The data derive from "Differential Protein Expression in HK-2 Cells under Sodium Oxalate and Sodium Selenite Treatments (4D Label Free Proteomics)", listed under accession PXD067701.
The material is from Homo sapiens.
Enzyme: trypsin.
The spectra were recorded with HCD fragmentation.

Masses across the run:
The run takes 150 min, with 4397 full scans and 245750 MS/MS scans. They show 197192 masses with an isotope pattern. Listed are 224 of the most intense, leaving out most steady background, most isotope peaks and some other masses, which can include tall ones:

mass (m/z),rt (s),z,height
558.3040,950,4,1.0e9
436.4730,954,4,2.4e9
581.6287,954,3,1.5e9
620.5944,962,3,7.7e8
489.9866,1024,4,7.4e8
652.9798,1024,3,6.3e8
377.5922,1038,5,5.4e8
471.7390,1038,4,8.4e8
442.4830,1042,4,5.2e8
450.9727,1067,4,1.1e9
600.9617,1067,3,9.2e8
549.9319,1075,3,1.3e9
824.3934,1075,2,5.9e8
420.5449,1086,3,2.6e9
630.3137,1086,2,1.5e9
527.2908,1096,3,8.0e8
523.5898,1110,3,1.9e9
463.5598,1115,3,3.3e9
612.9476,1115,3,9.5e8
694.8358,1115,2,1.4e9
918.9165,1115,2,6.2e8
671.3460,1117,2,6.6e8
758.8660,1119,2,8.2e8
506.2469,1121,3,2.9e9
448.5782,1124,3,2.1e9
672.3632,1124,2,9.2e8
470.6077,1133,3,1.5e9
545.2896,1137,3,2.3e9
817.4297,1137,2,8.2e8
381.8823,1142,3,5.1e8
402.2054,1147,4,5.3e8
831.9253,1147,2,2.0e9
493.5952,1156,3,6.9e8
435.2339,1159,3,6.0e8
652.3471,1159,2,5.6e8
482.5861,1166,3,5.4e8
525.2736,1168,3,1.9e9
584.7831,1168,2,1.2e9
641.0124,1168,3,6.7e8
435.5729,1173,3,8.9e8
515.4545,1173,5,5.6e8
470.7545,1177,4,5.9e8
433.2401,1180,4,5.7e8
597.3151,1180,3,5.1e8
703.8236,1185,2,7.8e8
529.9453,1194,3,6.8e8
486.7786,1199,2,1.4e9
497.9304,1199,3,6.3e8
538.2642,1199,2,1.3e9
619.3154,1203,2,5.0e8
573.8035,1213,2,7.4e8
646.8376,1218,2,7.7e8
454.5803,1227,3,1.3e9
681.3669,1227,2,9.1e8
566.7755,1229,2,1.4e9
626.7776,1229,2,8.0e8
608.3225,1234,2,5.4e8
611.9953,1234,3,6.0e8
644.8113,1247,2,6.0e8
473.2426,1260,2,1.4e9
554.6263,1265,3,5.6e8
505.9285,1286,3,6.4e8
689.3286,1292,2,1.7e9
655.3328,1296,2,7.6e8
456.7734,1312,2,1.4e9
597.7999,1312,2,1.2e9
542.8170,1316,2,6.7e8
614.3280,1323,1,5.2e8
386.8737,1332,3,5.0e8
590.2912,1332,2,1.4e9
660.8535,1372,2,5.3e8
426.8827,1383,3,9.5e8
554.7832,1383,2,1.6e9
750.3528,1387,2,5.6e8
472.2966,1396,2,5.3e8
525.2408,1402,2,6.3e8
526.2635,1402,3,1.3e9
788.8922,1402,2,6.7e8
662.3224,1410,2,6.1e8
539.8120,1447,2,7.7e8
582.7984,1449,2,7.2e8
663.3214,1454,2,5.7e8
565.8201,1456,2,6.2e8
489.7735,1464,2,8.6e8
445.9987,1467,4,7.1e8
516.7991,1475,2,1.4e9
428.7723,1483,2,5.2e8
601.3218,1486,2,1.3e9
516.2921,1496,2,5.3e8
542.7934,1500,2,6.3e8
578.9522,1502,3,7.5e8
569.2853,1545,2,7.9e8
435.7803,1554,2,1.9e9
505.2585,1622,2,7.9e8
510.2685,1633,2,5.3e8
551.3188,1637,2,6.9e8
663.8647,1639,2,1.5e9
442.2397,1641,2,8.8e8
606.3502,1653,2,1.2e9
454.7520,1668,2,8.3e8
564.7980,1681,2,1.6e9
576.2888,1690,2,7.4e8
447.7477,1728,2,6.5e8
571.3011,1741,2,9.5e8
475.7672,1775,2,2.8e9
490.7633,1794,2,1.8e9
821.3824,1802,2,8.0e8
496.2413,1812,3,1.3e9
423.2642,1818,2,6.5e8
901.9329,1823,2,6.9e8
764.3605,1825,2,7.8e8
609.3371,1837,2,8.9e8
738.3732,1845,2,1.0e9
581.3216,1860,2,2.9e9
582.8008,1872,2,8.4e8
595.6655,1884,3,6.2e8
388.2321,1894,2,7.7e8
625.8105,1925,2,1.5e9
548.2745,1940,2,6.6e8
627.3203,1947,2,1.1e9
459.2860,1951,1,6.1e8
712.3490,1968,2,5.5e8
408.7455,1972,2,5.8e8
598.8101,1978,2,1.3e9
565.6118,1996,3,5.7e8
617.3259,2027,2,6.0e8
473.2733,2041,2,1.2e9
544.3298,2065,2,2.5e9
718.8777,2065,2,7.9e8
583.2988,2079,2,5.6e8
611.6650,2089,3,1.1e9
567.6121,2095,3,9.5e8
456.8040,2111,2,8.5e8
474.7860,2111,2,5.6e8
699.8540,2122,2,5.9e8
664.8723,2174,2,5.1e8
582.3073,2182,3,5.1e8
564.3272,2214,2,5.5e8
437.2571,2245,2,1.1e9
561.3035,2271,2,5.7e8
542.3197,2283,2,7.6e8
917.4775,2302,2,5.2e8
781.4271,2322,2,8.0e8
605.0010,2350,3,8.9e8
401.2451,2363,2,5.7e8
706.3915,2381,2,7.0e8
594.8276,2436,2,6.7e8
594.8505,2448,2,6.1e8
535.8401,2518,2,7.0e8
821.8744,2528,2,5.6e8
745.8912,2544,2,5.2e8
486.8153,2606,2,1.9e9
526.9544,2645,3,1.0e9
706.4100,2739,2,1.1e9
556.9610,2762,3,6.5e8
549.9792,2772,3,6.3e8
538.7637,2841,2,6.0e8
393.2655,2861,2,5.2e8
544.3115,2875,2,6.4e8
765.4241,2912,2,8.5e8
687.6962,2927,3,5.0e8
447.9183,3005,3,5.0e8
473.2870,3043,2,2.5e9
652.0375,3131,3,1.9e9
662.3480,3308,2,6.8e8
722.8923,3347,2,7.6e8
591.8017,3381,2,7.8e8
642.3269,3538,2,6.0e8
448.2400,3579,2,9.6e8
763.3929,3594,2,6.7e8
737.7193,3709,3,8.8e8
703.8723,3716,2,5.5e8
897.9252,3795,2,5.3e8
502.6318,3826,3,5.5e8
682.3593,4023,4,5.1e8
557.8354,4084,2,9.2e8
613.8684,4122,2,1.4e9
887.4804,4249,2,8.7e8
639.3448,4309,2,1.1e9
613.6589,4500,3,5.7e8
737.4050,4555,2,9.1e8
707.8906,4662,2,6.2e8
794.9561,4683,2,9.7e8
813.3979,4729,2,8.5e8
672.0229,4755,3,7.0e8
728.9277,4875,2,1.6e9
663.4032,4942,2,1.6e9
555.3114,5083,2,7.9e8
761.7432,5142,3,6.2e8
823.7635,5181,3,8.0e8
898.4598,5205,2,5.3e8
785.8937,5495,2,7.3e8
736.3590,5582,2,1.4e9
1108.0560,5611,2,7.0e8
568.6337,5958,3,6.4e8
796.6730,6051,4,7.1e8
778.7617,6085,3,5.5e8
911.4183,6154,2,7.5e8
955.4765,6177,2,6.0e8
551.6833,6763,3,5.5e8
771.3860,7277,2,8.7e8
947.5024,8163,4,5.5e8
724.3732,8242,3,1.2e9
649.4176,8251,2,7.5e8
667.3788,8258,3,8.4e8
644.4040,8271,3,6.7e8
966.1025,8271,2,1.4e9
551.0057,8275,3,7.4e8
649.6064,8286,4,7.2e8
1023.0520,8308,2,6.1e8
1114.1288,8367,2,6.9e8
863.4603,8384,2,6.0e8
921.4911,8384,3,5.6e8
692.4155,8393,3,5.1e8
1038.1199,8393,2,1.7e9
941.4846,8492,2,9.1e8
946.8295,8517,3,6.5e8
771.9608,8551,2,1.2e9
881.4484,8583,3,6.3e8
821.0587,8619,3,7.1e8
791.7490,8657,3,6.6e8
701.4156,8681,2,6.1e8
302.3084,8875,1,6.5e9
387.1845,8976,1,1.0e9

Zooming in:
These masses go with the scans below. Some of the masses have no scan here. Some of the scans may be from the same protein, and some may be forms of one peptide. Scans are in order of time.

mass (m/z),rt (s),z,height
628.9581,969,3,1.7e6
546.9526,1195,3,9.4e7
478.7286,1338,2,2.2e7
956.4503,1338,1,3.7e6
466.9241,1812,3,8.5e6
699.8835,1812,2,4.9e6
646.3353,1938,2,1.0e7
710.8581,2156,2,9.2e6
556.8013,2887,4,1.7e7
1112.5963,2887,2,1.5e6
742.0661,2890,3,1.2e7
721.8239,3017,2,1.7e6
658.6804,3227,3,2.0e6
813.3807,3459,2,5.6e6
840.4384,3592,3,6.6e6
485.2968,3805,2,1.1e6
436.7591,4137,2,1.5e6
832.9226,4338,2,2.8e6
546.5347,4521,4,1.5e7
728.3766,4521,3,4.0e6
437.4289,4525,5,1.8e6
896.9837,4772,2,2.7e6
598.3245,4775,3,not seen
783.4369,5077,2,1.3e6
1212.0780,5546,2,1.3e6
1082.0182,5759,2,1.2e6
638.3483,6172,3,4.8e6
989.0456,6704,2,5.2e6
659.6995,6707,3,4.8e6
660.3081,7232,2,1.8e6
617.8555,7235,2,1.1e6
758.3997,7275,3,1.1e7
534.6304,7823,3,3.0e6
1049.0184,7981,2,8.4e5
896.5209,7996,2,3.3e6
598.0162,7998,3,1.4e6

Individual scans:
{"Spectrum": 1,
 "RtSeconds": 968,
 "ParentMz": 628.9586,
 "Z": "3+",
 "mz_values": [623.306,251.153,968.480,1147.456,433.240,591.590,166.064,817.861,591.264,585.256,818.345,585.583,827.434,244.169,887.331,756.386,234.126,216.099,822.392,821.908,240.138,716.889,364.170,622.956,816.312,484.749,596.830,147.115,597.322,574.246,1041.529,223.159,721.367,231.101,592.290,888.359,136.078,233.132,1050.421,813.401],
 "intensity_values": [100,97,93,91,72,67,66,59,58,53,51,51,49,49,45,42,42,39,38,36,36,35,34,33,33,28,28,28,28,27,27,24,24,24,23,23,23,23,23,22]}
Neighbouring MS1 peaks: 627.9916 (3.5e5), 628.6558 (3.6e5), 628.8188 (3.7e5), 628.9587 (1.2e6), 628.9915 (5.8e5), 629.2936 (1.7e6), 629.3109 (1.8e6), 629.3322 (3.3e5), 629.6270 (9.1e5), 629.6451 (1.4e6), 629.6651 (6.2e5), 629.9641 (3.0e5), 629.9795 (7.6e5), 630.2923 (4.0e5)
Leading candidate: IHTEEKPYAC[+57.0215]YEC[+57.0215]GK (secure)
Identified fragments: {"147.12": "y1+", "364.17": "y3+", "816.31": "y6+", "887.33": "y7+", "1050.42": "y8+", "1147.46": "y9+", "574.25": "y9++", "817.86": "y13++", "591.26": "y14+++", "251.15": "b2+", "592.29": "b5-H2O+", "721.37": "b6-NH3+", "223.16": "a2+", "622.96": "precursor-H2O+++", "136.08": "Y immonium"}

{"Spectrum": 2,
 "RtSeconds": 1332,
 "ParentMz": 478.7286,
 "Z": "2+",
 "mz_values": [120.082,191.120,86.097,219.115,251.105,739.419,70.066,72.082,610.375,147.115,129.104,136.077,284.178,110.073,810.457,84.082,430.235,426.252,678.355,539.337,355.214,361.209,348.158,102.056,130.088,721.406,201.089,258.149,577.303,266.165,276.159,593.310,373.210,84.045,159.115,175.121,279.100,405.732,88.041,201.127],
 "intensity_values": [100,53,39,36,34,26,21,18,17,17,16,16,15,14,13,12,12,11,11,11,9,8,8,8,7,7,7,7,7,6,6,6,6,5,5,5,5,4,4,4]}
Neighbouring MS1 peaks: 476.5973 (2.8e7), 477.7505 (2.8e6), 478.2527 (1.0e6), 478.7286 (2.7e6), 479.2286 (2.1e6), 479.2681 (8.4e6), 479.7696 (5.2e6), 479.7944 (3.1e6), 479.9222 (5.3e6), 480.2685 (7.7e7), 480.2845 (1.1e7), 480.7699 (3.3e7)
Leading candidate: DYTFGPEK (secure)
Identified fragments: {"147.12": "y1+", "276.16": "y2+", "373.21": "y3+", "430.24": "y4+", "577.30": "y5+", "678.36": "y6+", "279.10": "b2+", "129.10": "y1-H2O+", "130.09": "y1-NH3+", "258.15": "y2-H2O+", "88.04": "a1+", "251.11": "a2+", "70.07": "P immonium", "84.05": "E-H2O immonium", "84.08": "K-NH3 immonium", "102.06": "E immonium", "120.08": "F immonium", "136.08": "Y immonium"}

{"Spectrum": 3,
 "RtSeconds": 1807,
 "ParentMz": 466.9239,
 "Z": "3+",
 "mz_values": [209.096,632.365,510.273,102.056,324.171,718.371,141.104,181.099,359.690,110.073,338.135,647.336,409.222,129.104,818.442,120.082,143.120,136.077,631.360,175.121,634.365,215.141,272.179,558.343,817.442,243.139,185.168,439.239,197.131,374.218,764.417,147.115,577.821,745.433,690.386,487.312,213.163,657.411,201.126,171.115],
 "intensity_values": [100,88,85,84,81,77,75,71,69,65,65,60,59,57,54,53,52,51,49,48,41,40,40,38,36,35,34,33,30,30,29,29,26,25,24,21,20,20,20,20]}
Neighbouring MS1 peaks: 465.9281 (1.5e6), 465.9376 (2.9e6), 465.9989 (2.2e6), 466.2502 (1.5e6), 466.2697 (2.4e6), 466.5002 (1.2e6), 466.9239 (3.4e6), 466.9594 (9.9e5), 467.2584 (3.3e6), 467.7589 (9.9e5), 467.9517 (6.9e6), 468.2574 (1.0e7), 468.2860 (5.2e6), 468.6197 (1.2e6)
Leading candidate: EPELLVAHAYTR (probable)
Identified fragments: {"175.12": "y1+", "439.24": "y3+", "510.27": "y4+", "647.34": "y5+", "324.17": "y5++", "718.37": "y6+", "359.69": "y6++", "817.44": "y7+", "409.22": "y7++", "577.82": "y10-H2O++", "209.10": "b2-H2O+", "338.14": "b3-H2O+", "102.06": "a1+", "143.12": "internal-VA-CO", "171.12": "internal-VA", "185.17": "internal-LV-CO", "213.16": "internal-LV", "215.14": "internal-EL-CO", "243.14": "internal-EL", "110.07": "H immonium", "136.08": "Y immonium"}

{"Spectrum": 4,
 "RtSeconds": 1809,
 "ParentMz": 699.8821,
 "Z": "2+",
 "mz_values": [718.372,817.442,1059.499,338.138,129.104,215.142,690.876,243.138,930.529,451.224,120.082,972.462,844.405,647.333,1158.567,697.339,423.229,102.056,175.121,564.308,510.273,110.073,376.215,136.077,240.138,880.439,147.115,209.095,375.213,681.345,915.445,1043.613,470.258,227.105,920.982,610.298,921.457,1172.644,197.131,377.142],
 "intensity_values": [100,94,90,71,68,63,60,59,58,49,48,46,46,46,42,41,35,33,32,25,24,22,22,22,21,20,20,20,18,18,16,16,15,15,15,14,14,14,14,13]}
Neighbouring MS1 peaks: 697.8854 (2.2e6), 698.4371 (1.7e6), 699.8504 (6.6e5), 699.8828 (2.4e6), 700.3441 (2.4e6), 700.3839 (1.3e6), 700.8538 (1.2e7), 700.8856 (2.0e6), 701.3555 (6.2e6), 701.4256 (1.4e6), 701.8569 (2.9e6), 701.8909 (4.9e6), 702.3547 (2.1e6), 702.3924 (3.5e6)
The same neutral mass as scan 3, in a different charge state and at about the same time. Shared peaks include scan 3's y1+, y4+, y5+, y6+ and y7+.
Leading candidate: EPELLVAHAYTR (secure)
Identified fragments: {"175.12": "y1+", "510.27": "y4+", "647.33": "y5+", "718.37": "y6+", "817.44": "y7+", "930.53": "y8+", "1043.61": "y9+", "227.11": "b2+", "209.10": "b2-H2O+", "338.14": "b3-H2O+", "451.22": "b4-H2O+", "564.31": "b5-H2O+", "102.06": "a1+", "690.88": "precursor-H2O++", "215.14": "internal-EL-CO", "243.14": "internal-EL", "110.07": "H immonium", "136.08": "Y immonium"}

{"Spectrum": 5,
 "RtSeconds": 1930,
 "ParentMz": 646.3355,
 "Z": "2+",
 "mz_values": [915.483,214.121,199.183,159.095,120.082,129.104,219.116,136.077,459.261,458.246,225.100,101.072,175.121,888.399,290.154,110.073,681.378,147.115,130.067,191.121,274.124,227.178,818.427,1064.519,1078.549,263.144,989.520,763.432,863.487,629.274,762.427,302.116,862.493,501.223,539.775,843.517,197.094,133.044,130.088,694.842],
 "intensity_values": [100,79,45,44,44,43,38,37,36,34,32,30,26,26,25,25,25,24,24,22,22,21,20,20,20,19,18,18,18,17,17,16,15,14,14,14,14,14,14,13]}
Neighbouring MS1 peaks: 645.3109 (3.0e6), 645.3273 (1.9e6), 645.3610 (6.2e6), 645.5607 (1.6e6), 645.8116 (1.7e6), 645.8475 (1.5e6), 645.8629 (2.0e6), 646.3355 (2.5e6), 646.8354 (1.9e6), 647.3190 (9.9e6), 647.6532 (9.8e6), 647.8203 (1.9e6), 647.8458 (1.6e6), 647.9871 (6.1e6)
Leading candidate: VNYPMENGIVR (favoured)
Identified fragments: {"175.12": "y1+", "818.43": "y7+", "915.48": "y8+", "458.25": "y8++", "1078.55": "y9+", "539.78": "y9++", "214.12": "b2+", "197.09": "b2-NH3+", "136.08": "Y immonium"}

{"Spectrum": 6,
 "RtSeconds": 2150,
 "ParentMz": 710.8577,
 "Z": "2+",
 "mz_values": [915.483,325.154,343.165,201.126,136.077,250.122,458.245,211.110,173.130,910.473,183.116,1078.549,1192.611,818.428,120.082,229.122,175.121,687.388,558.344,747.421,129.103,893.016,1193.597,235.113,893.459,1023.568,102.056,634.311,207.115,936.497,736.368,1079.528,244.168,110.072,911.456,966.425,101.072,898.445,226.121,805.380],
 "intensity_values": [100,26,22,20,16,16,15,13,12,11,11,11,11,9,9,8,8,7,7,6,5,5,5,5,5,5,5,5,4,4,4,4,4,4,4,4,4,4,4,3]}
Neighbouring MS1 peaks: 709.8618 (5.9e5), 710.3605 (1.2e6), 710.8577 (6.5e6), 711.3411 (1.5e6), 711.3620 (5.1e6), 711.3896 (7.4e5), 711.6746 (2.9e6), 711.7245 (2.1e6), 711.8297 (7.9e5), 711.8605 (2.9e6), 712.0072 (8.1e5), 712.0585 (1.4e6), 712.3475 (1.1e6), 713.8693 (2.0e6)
Leading candidate: EVNYPMENGIVR (secure)
Identified fragments: {"175.12": "y1+", "558.34": "y5+", "687.39": "y6+", "818.43": "y7+", "915.48": "y8+", "458.25": "y8++", "1078.55": "y9+", "229.12": "b2+", "343.17": "b3+", "211.11": "b2-H2O+", "325.15": "b3-H2O+", "102.06": "a1+", "201.13": "a2+", "136.08": "Y immonium"}

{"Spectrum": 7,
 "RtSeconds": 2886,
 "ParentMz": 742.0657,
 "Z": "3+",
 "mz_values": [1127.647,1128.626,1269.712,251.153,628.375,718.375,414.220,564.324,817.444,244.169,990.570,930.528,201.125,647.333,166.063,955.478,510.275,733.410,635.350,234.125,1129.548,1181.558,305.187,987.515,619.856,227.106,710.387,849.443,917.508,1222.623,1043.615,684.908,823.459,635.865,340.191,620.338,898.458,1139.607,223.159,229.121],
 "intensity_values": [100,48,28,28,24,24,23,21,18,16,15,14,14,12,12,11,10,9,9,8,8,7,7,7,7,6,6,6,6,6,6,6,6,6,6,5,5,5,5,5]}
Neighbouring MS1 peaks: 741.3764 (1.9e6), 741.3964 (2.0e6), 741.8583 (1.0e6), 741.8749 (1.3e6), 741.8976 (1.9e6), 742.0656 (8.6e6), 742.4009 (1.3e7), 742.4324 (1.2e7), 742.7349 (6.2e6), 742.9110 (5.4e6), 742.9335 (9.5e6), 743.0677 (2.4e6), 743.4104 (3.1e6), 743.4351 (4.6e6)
Compared with scan 3, this peptide measures about 825.43 Da heavier. The peaks in common include scan 3's y4+, y5+, y6+ and y7+.
Leading candidate: IHYIGQNEPELLVAHAYTR (secure)
Identified fragments: {"510.28": "y4+", "647.33": "y5+", "718.38": "y6+", "817.44": "y7+", "930.53": "y8+", "1043.62": "y9+", "1269.71": "y11+", "635.35": "y11++", "849.44": "y15++", "987.52": "y17++", "251.15": "b2+", "414.22": "b3+", "955.48": "b8+", "1181.56": "b10+", "223.16": "a2+", "340.19": "internal-PEL"}

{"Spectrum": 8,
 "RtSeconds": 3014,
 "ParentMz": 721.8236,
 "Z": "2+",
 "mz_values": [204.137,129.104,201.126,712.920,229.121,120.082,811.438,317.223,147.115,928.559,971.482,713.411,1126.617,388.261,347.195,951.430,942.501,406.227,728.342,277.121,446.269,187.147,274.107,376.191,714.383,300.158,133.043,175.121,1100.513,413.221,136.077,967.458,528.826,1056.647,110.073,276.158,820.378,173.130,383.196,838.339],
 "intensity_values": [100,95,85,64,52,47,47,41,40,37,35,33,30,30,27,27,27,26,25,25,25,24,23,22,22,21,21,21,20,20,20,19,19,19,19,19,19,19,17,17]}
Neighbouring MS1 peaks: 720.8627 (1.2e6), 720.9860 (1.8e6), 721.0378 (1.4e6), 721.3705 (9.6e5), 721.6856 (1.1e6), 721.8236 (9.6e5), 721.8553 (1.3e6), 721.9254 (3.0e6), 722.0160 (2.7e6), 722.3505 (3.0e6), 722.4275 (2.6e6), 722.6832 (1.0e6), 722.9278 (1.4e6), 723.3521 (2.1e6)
Leading candidate: DC[+57.0215]SLFMFGSHNK (uncertain)
Identified fragments: {"147.12": "y1+", "820.38": "y7+", "967.46": "y8+", "129.10": "y1-H2O+", "110.07": "H immonium", "120.08": "F immonium", "133.04": "C(cam) immonium"}

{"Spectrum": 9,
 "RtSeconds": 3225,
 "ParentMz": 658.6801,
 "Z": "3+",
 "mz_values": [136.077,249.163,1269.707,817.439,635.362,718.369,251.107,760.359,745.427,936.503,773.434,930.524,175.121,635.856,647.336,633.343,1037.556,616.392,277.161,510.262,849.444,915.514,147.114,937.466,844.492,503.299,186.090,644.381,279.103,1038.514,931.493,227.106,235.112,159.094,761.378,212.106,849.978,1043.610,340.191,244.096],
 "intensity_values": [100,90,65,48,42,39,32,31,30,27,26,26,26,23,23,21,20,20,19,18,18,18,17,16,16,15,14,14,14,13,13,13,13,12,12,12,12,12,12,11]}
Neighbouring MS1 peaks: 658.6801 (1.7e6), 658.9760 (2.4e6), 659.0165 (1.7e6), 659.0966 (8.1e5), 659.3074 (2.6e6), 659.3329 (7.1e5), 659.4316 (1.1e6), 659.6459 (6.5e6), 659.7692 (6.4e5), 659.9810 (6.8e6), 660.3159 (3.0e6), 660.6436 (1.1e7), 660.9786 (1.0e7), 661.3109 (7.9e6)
Against scan 7, the neutral mass is about 250.16 Da lighter. The peaks in common include scan 7's y5+, y6+, y7+, y8+, y9+, y11+, y11++ and y15++.
Leading candidate: YIGQNEPELLVAHAYTR (probable)
Identified fragments: {"175.12": "y1+", "647.34": "y5+", "718.37": "y6+", "817.44": "y7+", "930.52": "y8+", "1043.61": "y9+", "1269.71": "y11+", "635.36": "y11++", "849.44": "y15++", "277.16": "b2+", "249.16": "a2+", "186.09": "internal-GQ", "227.11": "internal-EP", "235.11": "internal-AY", "244.10": "internal-NE", "340.19": "internal-PEL", "136.08": "Y immonium"}

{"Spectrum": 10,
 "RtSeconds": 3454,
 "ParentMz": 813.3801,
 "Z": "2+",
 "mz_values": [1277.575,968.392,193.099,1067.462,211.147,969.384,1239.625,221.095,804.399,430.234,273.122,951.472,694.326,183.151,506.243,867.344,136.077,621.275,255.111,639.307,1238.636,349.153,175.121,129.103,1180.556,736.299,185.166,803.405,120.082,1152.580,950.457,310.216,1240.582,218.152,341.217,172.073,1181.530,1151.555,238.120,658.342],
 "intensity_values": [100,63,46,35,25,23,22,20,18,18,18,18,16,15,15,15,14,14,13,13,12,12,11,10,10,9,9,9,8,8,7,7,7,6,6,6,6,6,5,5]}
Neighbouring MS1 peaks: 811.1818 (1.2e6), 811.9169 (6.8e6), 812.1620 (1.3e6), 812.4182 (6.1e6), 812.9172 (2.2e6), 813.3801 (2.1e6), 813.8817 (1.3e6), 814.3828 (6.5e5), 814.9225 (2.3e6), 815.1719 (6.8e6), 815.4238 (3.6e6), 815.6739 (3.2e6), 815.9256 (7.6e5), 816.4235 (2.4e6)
Leading candidate: GYQPLVTMDDAMER (secure)
Identified fragments: {"175.12": "y1+", "506.24": "y4+", "621.28": "y5+", "736.30": "y6+", "867.34": "y7+", "968.39": "y8+", "1067.46": "y9+", "1180.56": "y10+", "639.31": "y11++", "221.10": "b2+", "349.15": "b3+", "694.33": "y12-H2O++", "193.10": "a2+", "183.15": "internal-PL-CO", "211.15": "internal-PL", "310.22": "internal-PLV", "136.08": "Y immonium"}

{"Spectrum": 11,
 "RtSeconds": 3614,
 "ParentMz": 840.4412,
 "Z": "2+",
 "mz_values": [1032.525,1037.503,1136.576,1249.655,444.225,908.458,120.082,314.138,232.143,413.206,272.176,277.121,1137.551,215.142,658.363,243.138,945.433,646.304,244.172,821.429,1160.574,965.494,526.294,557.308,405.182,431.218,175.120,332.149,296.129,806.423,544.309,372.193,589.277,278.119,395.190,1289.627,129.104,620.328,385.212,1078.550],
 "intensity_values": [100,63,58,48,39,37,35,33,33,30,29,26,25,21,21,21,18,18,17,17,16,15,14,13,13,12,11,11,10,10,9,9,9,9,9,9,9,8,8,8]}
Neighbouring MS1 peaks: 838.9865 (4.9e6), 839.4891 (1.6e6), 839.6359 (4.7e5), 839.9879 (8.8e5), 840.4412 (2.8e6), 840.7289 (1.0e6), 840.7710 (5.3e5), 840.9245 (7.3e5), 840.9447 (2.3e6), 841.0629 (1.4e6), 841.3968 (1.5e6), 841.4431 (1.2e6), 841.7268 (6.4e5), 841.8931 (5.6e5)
Leading candidate: ETTVLVESYTLPDGR (secure)
Identified fragments: {"175.12": "y1+", "232.14": "y2+", "444.23": "y4+", "557.31": "y5+", "658.36": "y6+", "821.43": "y7+", "908.46": "y8+", "1037.50": "y9+", "1136.58": "y10+", "1249.66": "y11+", "332.15": "b3+", "431.22": "b4+", "544.31": "b5+", "314.14": "b3-H2O+", "413.21": "b4-H2O+", "526.29": "b5-H2O+", "215.14": "internal-TL"}

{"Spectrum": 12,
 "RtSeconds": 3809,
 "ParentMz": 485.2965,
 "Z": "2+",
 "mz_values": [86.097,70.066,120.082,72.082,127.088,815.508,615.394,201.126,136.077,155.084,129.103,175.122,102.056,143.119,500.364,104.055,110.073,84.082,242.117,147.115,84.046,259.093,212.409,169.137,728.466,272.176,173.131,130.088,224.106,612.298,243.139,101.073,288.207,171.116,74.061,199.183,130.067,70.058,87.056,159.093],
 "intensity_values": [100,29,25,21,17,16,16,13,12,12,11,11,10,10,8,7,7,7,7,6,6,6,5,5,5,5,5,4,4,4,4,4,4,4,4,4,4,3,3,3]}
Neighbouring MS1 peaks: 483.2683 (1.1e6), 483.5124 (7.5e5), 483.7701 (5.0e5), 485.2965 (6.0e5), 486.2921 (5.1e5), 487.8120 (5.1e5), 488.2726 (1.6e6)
Leading candidate: GPSLDLVLR (secure)
Identified fragments: {"175.12": "y1+", "288.21": "y2+", "500.36": "y4+", "615.39": "y5+", "815.51": "y7+", "155.08": "b2+", "242.12": "b3+", "224.11": "b3-H2O+", "127.09": "a2+", "173.13": "internal-SL-CO", "201.13": "internal-SL", "70.07": "P immonium", "72.08": "V immonium", "86.10": "L/I immonium"}

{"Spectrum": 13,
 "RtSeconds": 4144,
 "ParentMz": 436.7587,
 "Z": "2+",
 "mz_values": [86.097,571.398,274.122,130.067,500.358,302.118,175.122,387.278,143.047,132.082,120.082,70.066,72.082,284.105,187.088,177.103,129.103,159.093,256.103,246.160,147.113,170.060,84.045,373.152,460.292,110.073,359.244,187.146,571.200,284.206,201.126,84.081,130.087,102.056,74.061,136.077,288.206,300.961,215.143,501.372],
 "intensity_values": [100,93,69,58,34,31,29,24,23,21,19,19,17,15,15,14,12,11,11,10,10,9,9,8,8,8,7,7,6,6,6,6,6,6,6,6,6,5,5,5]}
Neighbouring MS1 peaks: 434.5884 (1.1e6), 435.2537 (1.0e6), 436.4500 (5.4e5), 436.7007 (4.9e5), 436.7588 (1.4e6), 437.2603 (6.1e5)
Leading candidate: DWAIVIR (secure)
Identified fragments: {"175.12": "y1+", "288.21": "y2+", "387.28": "y3+", "500.36": "y4+", "571.40": "y5+", "302.12": "b2+", "373.15": "b3+", "284.11": "b2-H2O+", "274.12": "a2+", "72.08": "V immonium", "86.10": "L/I immonium", "159.09": "W immonium"}

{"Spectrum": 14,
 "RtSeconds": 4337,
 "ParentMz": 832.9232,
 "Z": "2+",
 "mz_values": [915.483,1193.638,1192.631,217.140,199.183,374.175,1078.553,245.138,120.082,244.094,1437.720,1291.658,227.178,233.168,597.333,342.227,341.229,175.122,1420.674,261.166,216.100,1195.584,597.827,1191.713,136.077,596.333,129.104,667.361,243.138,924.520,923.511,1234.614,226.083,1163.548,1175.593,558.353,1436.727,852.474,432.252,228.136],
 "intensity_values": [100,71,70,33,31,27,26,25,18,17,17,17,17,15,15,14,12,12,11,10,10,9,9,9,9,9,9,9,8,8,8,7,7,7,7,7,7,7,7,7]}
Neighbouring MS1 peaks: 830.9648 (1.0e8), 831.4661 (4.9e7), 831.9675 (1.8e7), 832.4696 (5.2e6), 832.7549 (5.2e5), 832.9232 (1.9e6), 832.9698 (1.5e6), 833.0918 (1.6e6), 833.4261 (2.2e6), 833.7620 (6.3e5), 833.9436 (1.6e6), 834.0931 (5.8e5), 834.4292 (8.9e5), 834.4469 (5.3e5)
Compared with scan 6, this peptide measures about 244.13 Da heavier. Shared peaks include that scan's y1+, y5+, y8+ and y9+.
Leading candidate: MLEVNYPMENGIVR (probable)
Identified fragments: {"175.12": "y1+", "558.35": "y5+", "915.48": "y8+", "1078.55": "y9+", "1291.66": "y11+", "1420.67": "y12+", "245.14": "b2+", "374.18": "b3+", "217.14": "a2+", "136.08": "Y immonium"}

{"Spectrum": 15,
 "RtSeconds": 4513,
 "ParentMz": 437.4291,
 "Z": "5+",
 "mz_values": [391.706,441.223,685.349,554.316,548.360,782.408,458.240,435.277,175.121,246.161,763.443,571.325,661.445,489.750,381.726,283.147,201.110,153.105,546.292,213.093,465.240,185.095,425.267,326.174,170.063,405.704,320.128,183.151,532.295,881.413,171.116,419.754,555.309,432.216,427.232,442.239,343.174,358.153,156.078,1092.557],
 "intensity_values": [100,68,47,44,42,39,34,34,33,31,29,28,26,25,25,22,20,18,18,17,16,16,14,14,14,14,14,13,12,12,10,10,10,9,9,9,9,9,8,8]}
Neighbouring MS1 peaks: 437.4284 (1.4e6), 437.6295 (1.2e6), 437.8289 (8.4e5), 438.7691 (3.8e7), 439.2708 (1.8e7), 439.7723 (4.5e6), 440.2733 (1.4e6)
Leading candidate: NKDHPAFAPLYFPMELHR (secure)
Identified fragments: {"175.12": "y1+", "425.27": "y3+", "554.32": "y4+", "685.35": "y5+", "782.41": "y6+", "391.71": "y6++", "465.24": "y7++", "405.70": "b7++", "441.22": "b8++", "489.75": "b9++", "546.29": "b10++", "432.22": "b8-H2O++"}

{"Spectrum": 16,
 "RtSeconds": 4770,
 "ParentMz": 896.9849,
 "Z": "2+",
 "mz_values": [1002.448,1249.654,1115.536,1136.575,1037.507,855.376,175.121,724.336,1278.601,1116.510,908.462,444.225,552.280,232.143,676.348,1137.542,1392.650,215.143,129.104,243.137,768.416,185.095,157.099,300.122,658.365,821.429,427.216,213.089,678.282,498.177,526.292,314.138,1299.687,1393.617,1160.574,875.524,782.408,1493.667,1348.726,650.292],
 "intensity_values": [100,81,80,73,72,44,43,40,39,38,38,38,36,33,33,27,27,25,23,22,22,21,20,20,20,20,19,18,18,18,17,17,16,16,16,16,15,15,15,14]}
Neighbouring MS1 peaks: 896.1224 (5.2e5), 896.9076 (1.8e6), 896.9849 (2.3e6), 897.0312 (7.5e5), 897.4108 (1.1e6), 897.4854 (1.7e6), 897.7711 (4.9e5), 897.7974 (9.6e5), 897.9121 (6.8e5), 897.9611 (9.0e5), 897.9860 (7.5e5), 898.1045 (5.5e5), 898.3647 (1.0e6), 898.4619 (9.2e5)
Relative to scan 11, this peptide measures about 113.09 Da heavier. Recurring here: that scan's y2+, y4+, y6+, y7+, y8+, y9+, y10+ and y11+.
Leading candidate: LETTVLVESYTLPDGR (secure)
Identified fragments: {"175.12": "y1+", "232.14": "y2+", "444.23": "y4+", "658.37": "y6+", "821.43": "y7+", "908.46": "y8+", "1037.51": "y9+", "1136.58": "y10+", "1249.65": "y11+", "1348.73": "y12+", "243.14": "b2+", "526.29": "b5-H2O+", "215.14": "a2+", "185.10": "internal-PD-CO", "213.09": "internal-PD"}

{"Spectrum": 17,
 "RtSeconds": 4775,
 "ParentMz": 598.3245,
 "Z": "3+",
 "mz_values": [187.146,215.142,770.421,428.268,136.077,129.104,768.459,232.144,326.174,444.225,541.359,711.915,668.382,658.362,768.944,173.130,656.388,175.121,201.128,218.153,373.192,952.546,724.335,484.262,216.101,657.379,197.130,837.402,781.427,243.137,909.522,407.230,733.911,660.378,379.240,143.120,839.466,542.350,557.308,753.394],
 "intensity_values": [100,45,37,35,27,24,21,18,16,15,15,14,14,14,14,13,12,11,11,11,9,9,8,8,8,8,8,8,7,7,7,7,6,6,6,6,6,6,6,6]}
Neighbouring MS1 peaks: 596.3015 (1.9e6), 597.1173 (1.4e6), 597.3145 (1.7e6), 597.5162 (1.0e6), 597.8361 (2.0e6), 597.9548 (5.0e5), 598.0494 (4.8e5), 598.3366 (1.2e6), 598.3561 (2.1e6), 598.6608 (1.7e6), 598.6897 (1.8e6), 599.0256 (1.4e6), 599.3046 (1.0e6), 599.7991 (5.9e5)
Same neutral mass as scan 16, at another charge and at about the same time. The peaks in common include scan 16's b2+, y1+, y2+, y4+ and y6+.
Leading candidate: LETTVLVESYTLPDGR (probable)
Identified fragments: {"175.12": "y1+", "232.14": "y2+", "444.23": "y4+", "557.31": "y5+", "658.36": "y6+", "243.14": "b2+", "657.38": "b6+", "326.17": "b3-H2O+", "215.14": "a2+", "136.08": "Y immonium"}

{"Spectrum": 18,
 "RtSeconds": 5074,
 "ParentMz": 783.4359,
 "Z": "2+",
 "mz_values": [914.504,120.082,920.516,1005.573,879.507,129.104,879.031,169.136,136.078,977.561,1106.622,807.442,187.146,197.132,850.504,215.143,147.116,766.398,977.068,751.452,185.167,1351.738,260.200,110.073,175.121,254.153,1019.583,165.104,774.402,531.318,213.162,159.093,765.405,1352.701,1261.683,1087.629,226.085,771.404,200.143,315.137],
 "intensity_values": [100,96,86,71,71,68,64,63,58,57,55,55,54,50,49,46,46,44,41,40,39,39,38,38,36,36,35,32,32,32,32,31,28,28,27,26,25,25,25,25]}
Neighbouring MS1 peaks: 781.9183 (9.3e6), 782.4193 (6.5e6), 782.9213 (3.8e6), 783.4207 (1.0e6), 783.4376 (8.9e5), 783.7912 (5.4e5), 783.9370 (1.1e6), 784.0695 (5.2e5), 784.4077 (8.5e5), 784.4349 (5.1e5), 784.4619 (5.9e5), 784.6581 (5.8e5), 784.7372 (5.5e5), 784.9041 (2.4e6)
Leading candidate: LTSSASVIFEGVDIK (probable)
Identified fragments: {"147.12": "y1+", "260.20": "y2+", "531.32": "y5+", "807.44": "y7+", "920.52": "y8+", "1019.58": "y9+", "1106.62": "y10+", "1351.74": "y13+", "215.14": "b2+", "129.10": "y1-H2O+", "197.13": "b2-H2O+", "187.15": "a2+", "120.08": "F immonium"}

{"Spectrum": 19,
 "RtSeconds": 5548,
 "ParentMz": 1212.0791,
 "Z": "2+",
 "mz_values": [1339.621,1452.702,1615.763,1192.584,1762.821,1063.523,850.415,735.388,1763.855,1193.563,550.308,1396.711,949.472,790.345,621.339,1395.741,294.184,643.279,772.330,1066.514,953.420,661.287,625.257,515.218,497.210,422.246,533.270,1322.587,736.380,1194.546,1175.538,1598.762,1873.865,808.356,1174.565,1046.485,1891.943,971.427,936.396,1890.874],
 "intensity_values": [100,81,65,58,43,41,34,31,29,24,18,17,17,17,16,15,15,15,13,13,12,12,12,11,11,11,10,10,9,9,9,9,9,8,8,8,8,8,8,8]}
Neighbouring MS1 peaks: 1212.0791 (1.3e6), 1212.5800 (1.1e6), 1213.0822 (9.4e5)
Leading candidate: STGEGTQFYLFENVDNAQQFK (secure)
Identified fragments: {"294.18": "y2+", "422.25": "y3+", "550.31": "y4+", "621.34": "y5+", "735.39": "y6+", "850.42": "y7+", "949.47": "y8+", "1063.52": "y9+", "1192.58": "y10+", "1339.62": "y11+", "1452.70": "y12+", "1615.76": "y13+", "1762.82": "y14+", "1890.87": "y15+", "661.29": "b7+", "808.36": "b8+", "971.43": "b9+", "533.27": "y4-NH3+", "1046.49": "y9-NH3+", "1174.57": "y10-H2O+", "1175.54": "y10-NH3+", "1322.59": "y11-NH3+", "1598.76": "y13-NH3+", "1873.87": "y15-NH3+", "515.22": "b6-H2O+", "643.28": "b7-H2O+", "790.35": "b8-H2O+", "953.42": "b9-H2O+", "1066.51": "b10-H2O+"}

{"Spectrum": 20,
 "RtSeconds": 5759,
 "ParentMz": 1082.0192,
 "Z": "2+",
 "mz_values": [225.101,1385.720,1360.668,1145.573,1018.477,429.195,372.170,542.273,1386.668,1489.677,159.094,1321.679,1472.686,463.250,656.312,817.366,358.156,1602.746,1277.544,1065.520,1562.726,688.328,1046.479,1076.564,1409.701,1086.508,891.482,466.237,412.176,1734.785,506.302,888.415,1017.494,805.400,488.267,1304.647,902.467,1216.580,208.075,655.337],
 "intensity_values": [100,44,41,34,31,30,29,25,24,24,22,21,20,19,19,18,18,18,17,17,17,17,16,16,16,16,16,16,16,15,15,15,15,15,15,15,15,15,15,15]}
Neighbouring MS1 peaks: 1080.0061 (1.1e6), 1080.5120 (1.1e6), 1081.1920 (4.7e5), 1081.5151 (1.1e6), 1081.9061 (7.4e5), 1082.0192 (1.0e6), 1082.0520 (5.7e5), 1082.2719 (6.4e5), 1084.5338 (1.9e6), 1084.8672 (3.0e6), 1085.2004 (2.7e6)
Leading candidate: GNWAMLEGSAGADASFSSLYK isolated at M+1 (favoured)
Identified fragments: {"902.47": "y8+", "1017.49": "y9+", "1145.57": "y11+", "1216.58": "y12+", "1360.67": "y14+", "1489.68": "y15+", "1602.75": "y16+", "358.16": "b3+", "429.20": "b4+", "1472.69": "y15-NH3+", "159.09": "W immonium"}

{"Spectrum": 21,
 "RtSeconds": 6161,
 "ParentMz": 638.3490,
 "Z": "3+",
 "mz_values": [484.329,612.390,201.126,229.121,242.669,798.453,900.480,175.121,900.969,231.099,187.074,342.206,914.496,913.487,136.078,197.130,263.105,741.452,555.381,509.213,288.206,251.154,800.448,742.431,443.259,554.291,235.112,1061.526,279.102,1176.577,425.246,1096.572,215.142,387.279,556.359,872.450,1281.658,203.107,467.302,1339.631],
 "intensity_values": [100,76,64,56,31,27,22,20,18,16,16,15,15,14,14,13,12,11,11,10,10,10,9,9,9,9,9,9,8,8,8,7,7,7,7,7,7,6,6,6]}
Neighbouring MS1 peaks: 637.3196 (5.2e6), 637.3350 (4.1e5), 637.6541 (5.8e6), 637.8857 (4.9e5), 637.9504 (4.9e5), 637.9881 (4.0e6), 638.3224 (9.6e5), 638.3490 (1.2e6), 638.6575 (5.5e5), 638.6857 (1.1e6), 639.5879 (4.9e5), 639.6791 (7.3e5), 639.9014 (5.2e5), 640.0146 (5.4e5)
Leading candidate: IGGSGFLGQHMVEQLLAR (outside chance)
Identified fragments: {"175.12": "y1+", "1096.57": "y9+", "1281.66": "y11+", "900.48": "y17++"}

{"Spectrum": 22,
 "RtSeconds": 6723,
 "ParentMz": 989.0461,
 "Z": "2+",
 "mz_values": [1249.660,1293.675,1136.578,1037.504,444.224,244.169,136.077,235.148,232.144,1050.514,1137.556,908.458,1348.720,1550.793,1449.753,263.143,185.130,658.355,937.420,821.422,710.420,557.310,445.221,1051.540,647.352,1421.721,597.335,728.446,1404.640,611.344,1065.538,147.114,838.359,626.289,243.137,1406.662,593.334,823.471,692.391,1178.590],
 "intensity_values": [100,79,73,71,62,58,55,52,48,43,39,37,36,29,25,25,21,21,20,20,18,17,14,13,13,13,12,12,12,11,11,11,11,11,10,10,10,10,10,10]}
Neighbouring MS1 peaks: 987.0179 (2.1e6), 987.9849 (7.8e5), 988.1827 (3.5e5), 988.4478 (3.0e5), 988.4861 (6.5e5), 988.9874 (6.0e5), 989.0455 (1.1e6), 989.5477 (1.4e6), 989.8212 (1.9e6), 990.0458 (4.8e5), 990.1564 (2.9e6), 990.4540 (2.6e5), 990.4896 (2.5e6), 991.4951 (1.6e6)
Relative to scan 16, the neutral mass is about 184.12 Da heavier. Recurring here: scan 16's y4+, y6+, y7+, y8+, y9+, y10+, y11+ and y12+.
Leading candidate: LALETTVLVESYTLPDGR (secure)
Identified fragments: {"232.14": "y2+", "444.22": "y4+", "557.31": "y5+", "658.36": "y6+", "821.42": "y7+", "908.46": "y8+", "1037.50": "y9+", "1136.58": "y10+", "1249.66": "y11+", "1348.72": "y12+", "1449.75": "y13+", "1550.79": "y14+", "185.13": "b2+", "611.34": "b6-H2O+", "710.42": "b7-H2O+", "243.14": "internal-LE", "136.08": "Y immonium"}

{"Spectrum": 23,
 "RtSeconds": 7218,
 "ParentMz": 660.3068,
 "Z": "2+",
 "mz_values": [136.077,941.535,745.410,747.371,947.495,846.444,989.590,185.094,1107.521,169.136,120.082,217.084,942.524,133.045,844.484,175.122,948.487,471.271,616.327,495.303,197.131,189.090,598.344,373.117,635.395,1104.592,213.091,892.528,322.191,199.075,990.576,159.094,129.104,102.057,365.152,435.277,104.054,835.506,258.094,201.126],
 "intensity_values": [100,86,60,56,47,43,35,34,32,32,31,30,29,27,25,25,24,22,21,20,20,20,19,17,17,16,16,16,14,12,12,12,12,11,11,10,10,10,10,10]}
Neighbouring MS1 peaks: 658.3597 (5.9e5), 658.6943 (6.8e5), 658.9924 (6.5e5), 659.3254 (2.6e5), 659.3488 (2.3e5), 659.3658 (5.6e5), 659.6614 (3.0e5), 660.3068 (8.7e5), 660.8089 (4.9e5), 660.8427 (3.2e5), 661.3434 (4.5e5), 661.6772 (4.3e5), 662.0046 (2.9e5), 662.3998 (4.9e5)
Leading candidate: DPC[+57.0215]TVMFFFR (secure)
Identified fragments: {"175.12": "y1+", "322.19": "y2+", "616.33": "y4+", "747.37": "y5+", "846.44": "y6+", "947.50": "y7+", "1107.52": "y8+", "213.09": "b2+", "373.12": "b3+", "185.09": "a2+", "104.05": "M immonium", "120.08": "F immonium", "133.05": "C(cam) immonium"}

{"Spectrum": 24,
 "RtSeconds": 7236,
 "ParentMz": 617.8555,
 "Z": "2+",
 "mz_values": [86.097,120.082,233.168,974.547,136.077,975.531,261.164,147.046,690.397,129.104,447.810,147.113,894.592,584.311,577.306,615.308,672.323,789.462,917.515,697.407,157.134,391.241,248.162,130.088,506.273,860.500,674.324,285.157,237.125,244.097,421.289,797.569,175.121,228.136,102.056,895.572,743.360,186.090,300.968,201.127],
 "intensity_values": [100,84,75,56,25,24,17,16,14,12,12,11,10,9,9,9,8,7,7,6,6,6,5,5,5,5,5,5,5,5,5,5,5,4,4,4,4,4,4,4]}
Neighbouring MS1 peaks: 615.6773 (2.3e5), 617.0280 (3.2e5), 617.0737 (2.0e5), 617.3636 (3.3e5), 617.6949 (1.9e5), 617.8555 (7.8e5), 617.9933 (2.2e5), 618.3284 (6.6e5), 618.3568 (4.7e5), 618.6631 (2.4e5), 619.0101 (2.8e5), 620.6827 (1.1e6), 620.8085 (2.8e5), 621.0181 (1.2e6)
Leading candidate: FLGGAVLADIMK (secure)
Identified fragments: {"147.11": "y1+", "391.24": "y3+", "506.27": "y4+", "577.31": "y5+", "690.40": "y6+", "789.46": "y7+", "860.50": "y8+", "917.52": "y9+", "974.55": "y10+", "261.16": "b2+", "129.10": "y1-H2O+", "130.09": "y1-NH3+", "233.17": "a2+", "186.09": "internal-GGA", "228.14": "internal-LGG", "285.16": "internal-GGAV", "86.10": "L/I immonium", "120.08": "F immonium"}

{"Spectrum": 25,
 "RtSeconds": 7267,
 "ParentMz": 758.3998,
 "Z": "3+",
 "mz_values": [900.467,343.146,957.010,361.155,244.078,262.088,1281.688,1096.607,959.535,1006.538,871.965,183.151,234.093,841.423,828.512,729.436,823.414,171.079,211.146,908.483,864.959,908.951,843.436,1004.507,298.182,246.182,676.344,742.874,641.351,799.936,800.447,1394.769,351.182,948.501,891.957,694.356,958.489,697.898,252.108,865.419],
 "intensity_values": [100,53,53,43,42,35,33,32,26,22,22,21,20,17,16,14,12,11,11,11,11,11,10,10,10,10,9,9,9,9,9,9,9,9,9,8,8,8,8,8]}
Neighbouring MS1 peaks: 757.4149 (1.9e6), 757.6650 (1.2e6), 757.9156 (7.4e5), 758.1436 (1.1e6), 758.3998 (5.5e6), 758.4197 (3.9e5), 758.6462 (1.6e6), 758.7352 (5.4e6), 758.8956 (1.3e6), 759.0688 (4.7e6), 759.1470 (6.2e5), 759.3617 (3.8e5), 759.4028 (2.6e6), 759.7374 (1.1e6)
Leading candidate: C[+57.0215]TVIGGSGFLGQHMVEQLLAR (secure)
Identified fragments: {"729.44": "y6+", "828.51": "y7+", "959.54": "y8+", "1096.61": "y9+", "1281.69": "y11+", "641.35": "y11++", "1394.77": "y12+", "697.90": "y12++", "799.94": "y14++", "843.44": "y15++", "871.97": "y16++", "900.47": "y17++", "957.01": "y18++", "1006.54": "y19++", "262.09": "b2+", "361.16": "b3+", "891.96": "y17-NH3++", "948.50": "y18-NH3++", "244.08": "b2-H2O+", "343.15": "b3-H2O+", "234.09": "a2+"}

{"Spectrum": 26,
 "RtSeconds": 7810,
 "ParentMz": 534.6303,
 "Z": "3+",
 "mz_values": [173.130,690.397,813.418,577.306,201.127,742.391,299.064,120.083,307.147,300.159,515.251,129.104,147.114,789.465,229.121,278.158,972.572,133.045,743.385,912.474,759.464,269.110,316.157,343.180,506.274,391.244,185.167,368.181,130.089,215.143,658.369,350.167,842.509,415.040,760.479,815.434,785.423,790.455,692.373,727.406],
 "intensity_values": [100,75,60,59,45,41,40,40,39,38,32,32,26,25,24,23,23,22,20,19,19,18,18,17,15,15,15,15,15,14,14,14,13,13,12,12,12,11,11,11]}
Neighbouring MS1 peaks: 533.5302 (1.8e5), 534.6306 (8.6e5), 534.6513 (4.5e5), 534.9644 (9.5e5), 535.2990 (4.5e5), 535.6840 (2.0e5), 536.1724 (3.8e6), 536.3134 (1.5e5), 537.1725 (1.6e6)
Relative to scan 24, the neutral mass is about 367.17 Da heavier. The peaks in common include scan 24's y1+, y3+, y4+, y5+, y6+ and y7+.
Leading candidate: HMVFLGGAVLADIMK (secure)
Identified fragments: {"147.11": "y1+", "278.16": "y2+", "391.24": "y3+", "506.27": "y4+", "577.31": "y5+", "690.40": "y6+", "789.47": "y7+", "269.11": "b2+", "368.18": "b3+", "515.25": "b4+", "343.18": "b6++", "742.39": "b7+", "813.42": "b8+", "912.47": "b9+", "129.10": "y1-H2O+", "130.09": "y1-NH3+", "350.17": "b3-H2O+", "785.42": "a8+", "201.13": "internal-DI-CO", "229.12": "internal-DI", "300.16": "internal-LAD", "120.08": "F immonium"}

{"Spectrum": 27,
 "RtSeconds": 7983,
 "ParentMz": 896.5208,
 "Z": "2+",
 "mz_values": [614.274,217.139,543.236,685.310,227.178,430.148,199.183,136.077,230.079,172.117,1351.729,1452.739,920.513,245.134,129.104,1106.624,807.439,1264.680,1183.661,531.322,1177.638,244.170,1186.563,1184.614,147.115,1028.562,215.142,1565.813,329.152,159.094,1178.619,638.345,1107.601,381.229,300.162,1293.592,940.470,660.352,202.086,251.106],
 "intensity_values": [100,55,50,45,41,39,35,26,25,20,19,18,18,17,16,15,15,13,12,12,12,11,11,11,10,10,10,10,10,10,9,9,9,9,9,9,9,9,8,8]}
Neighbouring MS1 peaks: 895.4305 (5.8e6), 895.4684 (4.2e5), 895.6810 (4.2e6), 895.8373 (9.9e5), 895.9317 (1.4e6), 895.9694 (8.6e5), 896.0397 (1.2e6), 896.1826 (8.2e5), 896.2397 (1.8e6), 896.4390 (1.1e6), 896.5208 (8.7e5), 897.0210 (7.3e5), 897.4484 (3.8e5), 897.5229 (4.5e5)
Compared with scan 18, this peptide measures about 226.17 Da heavier. Recurring here: scan 18's y1+, y5+, y7+, y8+, y10+ and y13+.
Leading candidate: LILTSSASVIFEGVDIK (secure)
Identified fragments: {"147.12": "y1+", "531.32": "y5+", "660.35": "y6+", "807.44": "y7+", "920.51": "y8+", "1106.62": "y10+", "1177.64": "y11+", "1264.68": "y12+", "1351.73": "y13+", "1452.74": "y14+", "1565.81": "y15+", "227.18": "b2+", "129.10": "y1-H2O+", "199.18": "a2+"}

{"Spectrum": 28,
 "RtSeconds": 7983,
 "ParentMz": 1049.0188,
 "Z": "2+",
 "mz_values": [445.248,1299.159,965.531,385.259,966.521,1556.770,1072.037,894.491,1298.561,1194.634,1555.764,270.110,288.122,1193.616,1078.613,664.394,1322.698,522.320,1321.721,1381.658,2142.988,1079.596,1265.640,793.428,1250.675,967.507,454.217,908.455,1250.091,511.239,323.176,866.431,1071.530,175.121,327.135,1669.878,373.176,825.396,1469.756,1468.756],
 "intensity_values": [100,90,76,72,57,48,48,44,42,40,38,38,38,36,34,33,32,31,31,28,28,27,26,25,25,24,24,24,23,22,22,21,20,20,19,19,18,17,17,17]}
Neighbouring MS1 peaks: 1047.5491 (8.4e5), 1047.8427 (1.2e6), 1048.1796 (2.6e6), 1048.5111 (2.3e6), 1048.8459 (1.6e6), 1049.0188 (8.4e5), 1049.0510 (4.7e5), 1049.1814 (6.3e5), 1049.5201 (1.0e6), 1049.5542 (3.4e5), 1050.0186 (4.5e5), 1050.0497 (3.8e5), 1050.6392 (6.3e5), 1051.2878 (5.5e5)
Leading candidate: DSLGLC[+57.0215]SVSC[+57.0215]ALEFIPNSK (uncertain)
Identified fragments: {"445.25": "y4+", "1265.64": "y11+", "373.18": "b4+"}

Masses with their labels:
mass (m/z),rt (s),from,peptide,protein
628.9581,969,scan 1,IHTEEKPYAC[+57.0215]YEC[+57.0215]GK,ZNF250
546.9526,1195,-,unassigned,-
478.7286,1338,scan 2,DYTFGPEK,ACTR2
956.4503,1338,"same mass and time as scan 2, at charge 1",DYTFGPEK,ACTR2
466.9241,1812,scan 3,EPELLVAHAYTR,HMOX2 (or a close relative)
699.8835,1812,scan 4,EPELLVAHAYTR,HMOX2 (or a close relative)
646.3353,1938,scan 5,VNYPMENGIVR (uncertain),"ACTR2, if the peptide is right"
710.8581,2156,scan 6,EVNYPMENGIVR,ACTR2
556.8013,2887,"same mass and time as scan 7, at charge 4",IHYIGQNEPELLVAHAYTR,HMOX2
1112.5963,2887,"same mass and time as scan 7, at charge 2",IHYIGQNEPELLVAHAYTR,HMOX2
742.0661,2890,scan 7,IHYIGQNEPELLVAHAYTR,HMOX2
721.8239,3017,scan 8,DC[+57.0215]SLFMFGSHNK (uncertain),"RPF2, if the peptide is right"
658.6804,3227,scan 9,YIGQNEPELLVAHAYTR,HMOX2
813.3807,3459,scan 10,GYQPLVTMDDAMER,NSDHL
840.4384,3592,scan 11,ETTVLVESYTLPDGR,ACTR2
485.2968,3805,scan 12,GPSLDLVLR,RPF2
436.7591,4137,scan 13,DWAIVIR,DOCK7
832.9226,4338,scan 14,MLEVNYPMENGIVR,ACTR2
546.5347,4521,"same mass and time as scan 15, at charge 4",NKDHPAFAPLYFPMELHR,HMOX2
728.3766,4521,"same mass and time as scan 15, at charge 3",NKDHPAFAPLYFPMELHR,HMOX2
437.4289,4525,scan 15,NKDHPAFAPLYFPMELHR,HMOX2
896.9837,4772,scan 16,LETTVLVESYTLPDGR,ACTR2
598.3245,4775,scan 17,LETTVLVESYTLPDGR,ACTR2
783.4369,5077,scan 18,LTSSASVIFEGVDIK,NSDHL
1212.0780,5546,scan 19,STGEGTQFYLFENVDNAQQFK,HMOX2
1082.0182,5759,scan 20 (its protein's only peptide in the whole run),GNWAMLEGSAGADASFSSLYK isolated at M+1 (uncertain),"WDR4, if the peptide is right (rests on one peptide)"
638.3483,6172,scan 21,IGGSGFLGQHMVEQLLAR (only a guess),"NSDHL, if the peptide is right"
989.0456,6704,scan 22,LALETTVLVESYTLPDGR,ACTR2
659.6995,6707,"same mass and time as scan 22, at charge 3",LALETTVLVESYTLPDGR,ACTR2
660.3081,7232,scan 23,DPC[+57.0215]TVMFFFR,TXNL4A
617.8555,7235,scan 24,FLGGAVLADIMK,ACTR2
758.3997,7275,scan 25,C[+57.0215]TVIGGSGFLGQHMVEQLLAR,NSDHL
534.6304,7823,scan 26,HMVFLGGAVLADIMK,ACTR2
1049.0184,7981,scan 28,DSLGLC[+57.0215]SVSC[+57.0215]ALEFIPNSK (only a guess),"TACO1, if the peptide is right"
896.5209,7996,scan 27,LILTSSASVIFEGVDIK,NSDHL
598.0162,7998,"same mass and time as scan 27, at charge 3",LILTSSASVIFEGVDIK,NSDHL

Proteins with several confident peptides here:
- Scans 2, 6, 11, 14, 16, 17, 22, 24 and 26: 8 peptides of Actin-related protein 2 (ACTR2, P61160). These scans cover residues 67-80, 90-97, 233-250 and 352-366 of its 394 residues. Scan 5 may belong here too.
- Scans 3, 4, 7, 9, 15 and 19: 5 peptides of Heme oxygenase 2 (HMOX2, P30519). These scans cover residues 88-105, 138-156 and 179-199 of its 316 residues. 1 of the peptides could also come from a close relative.
- Scans 10, 18, 25 and 27: 4 peptides of Sterol-4-alpha-carboxylate 3-dehydrogenase, decarboxylating (NSDHL, Q15738). These scans cover residues 40-60, 140-156 and 348-361 of its 373 residues. Scan 21 may belong here too.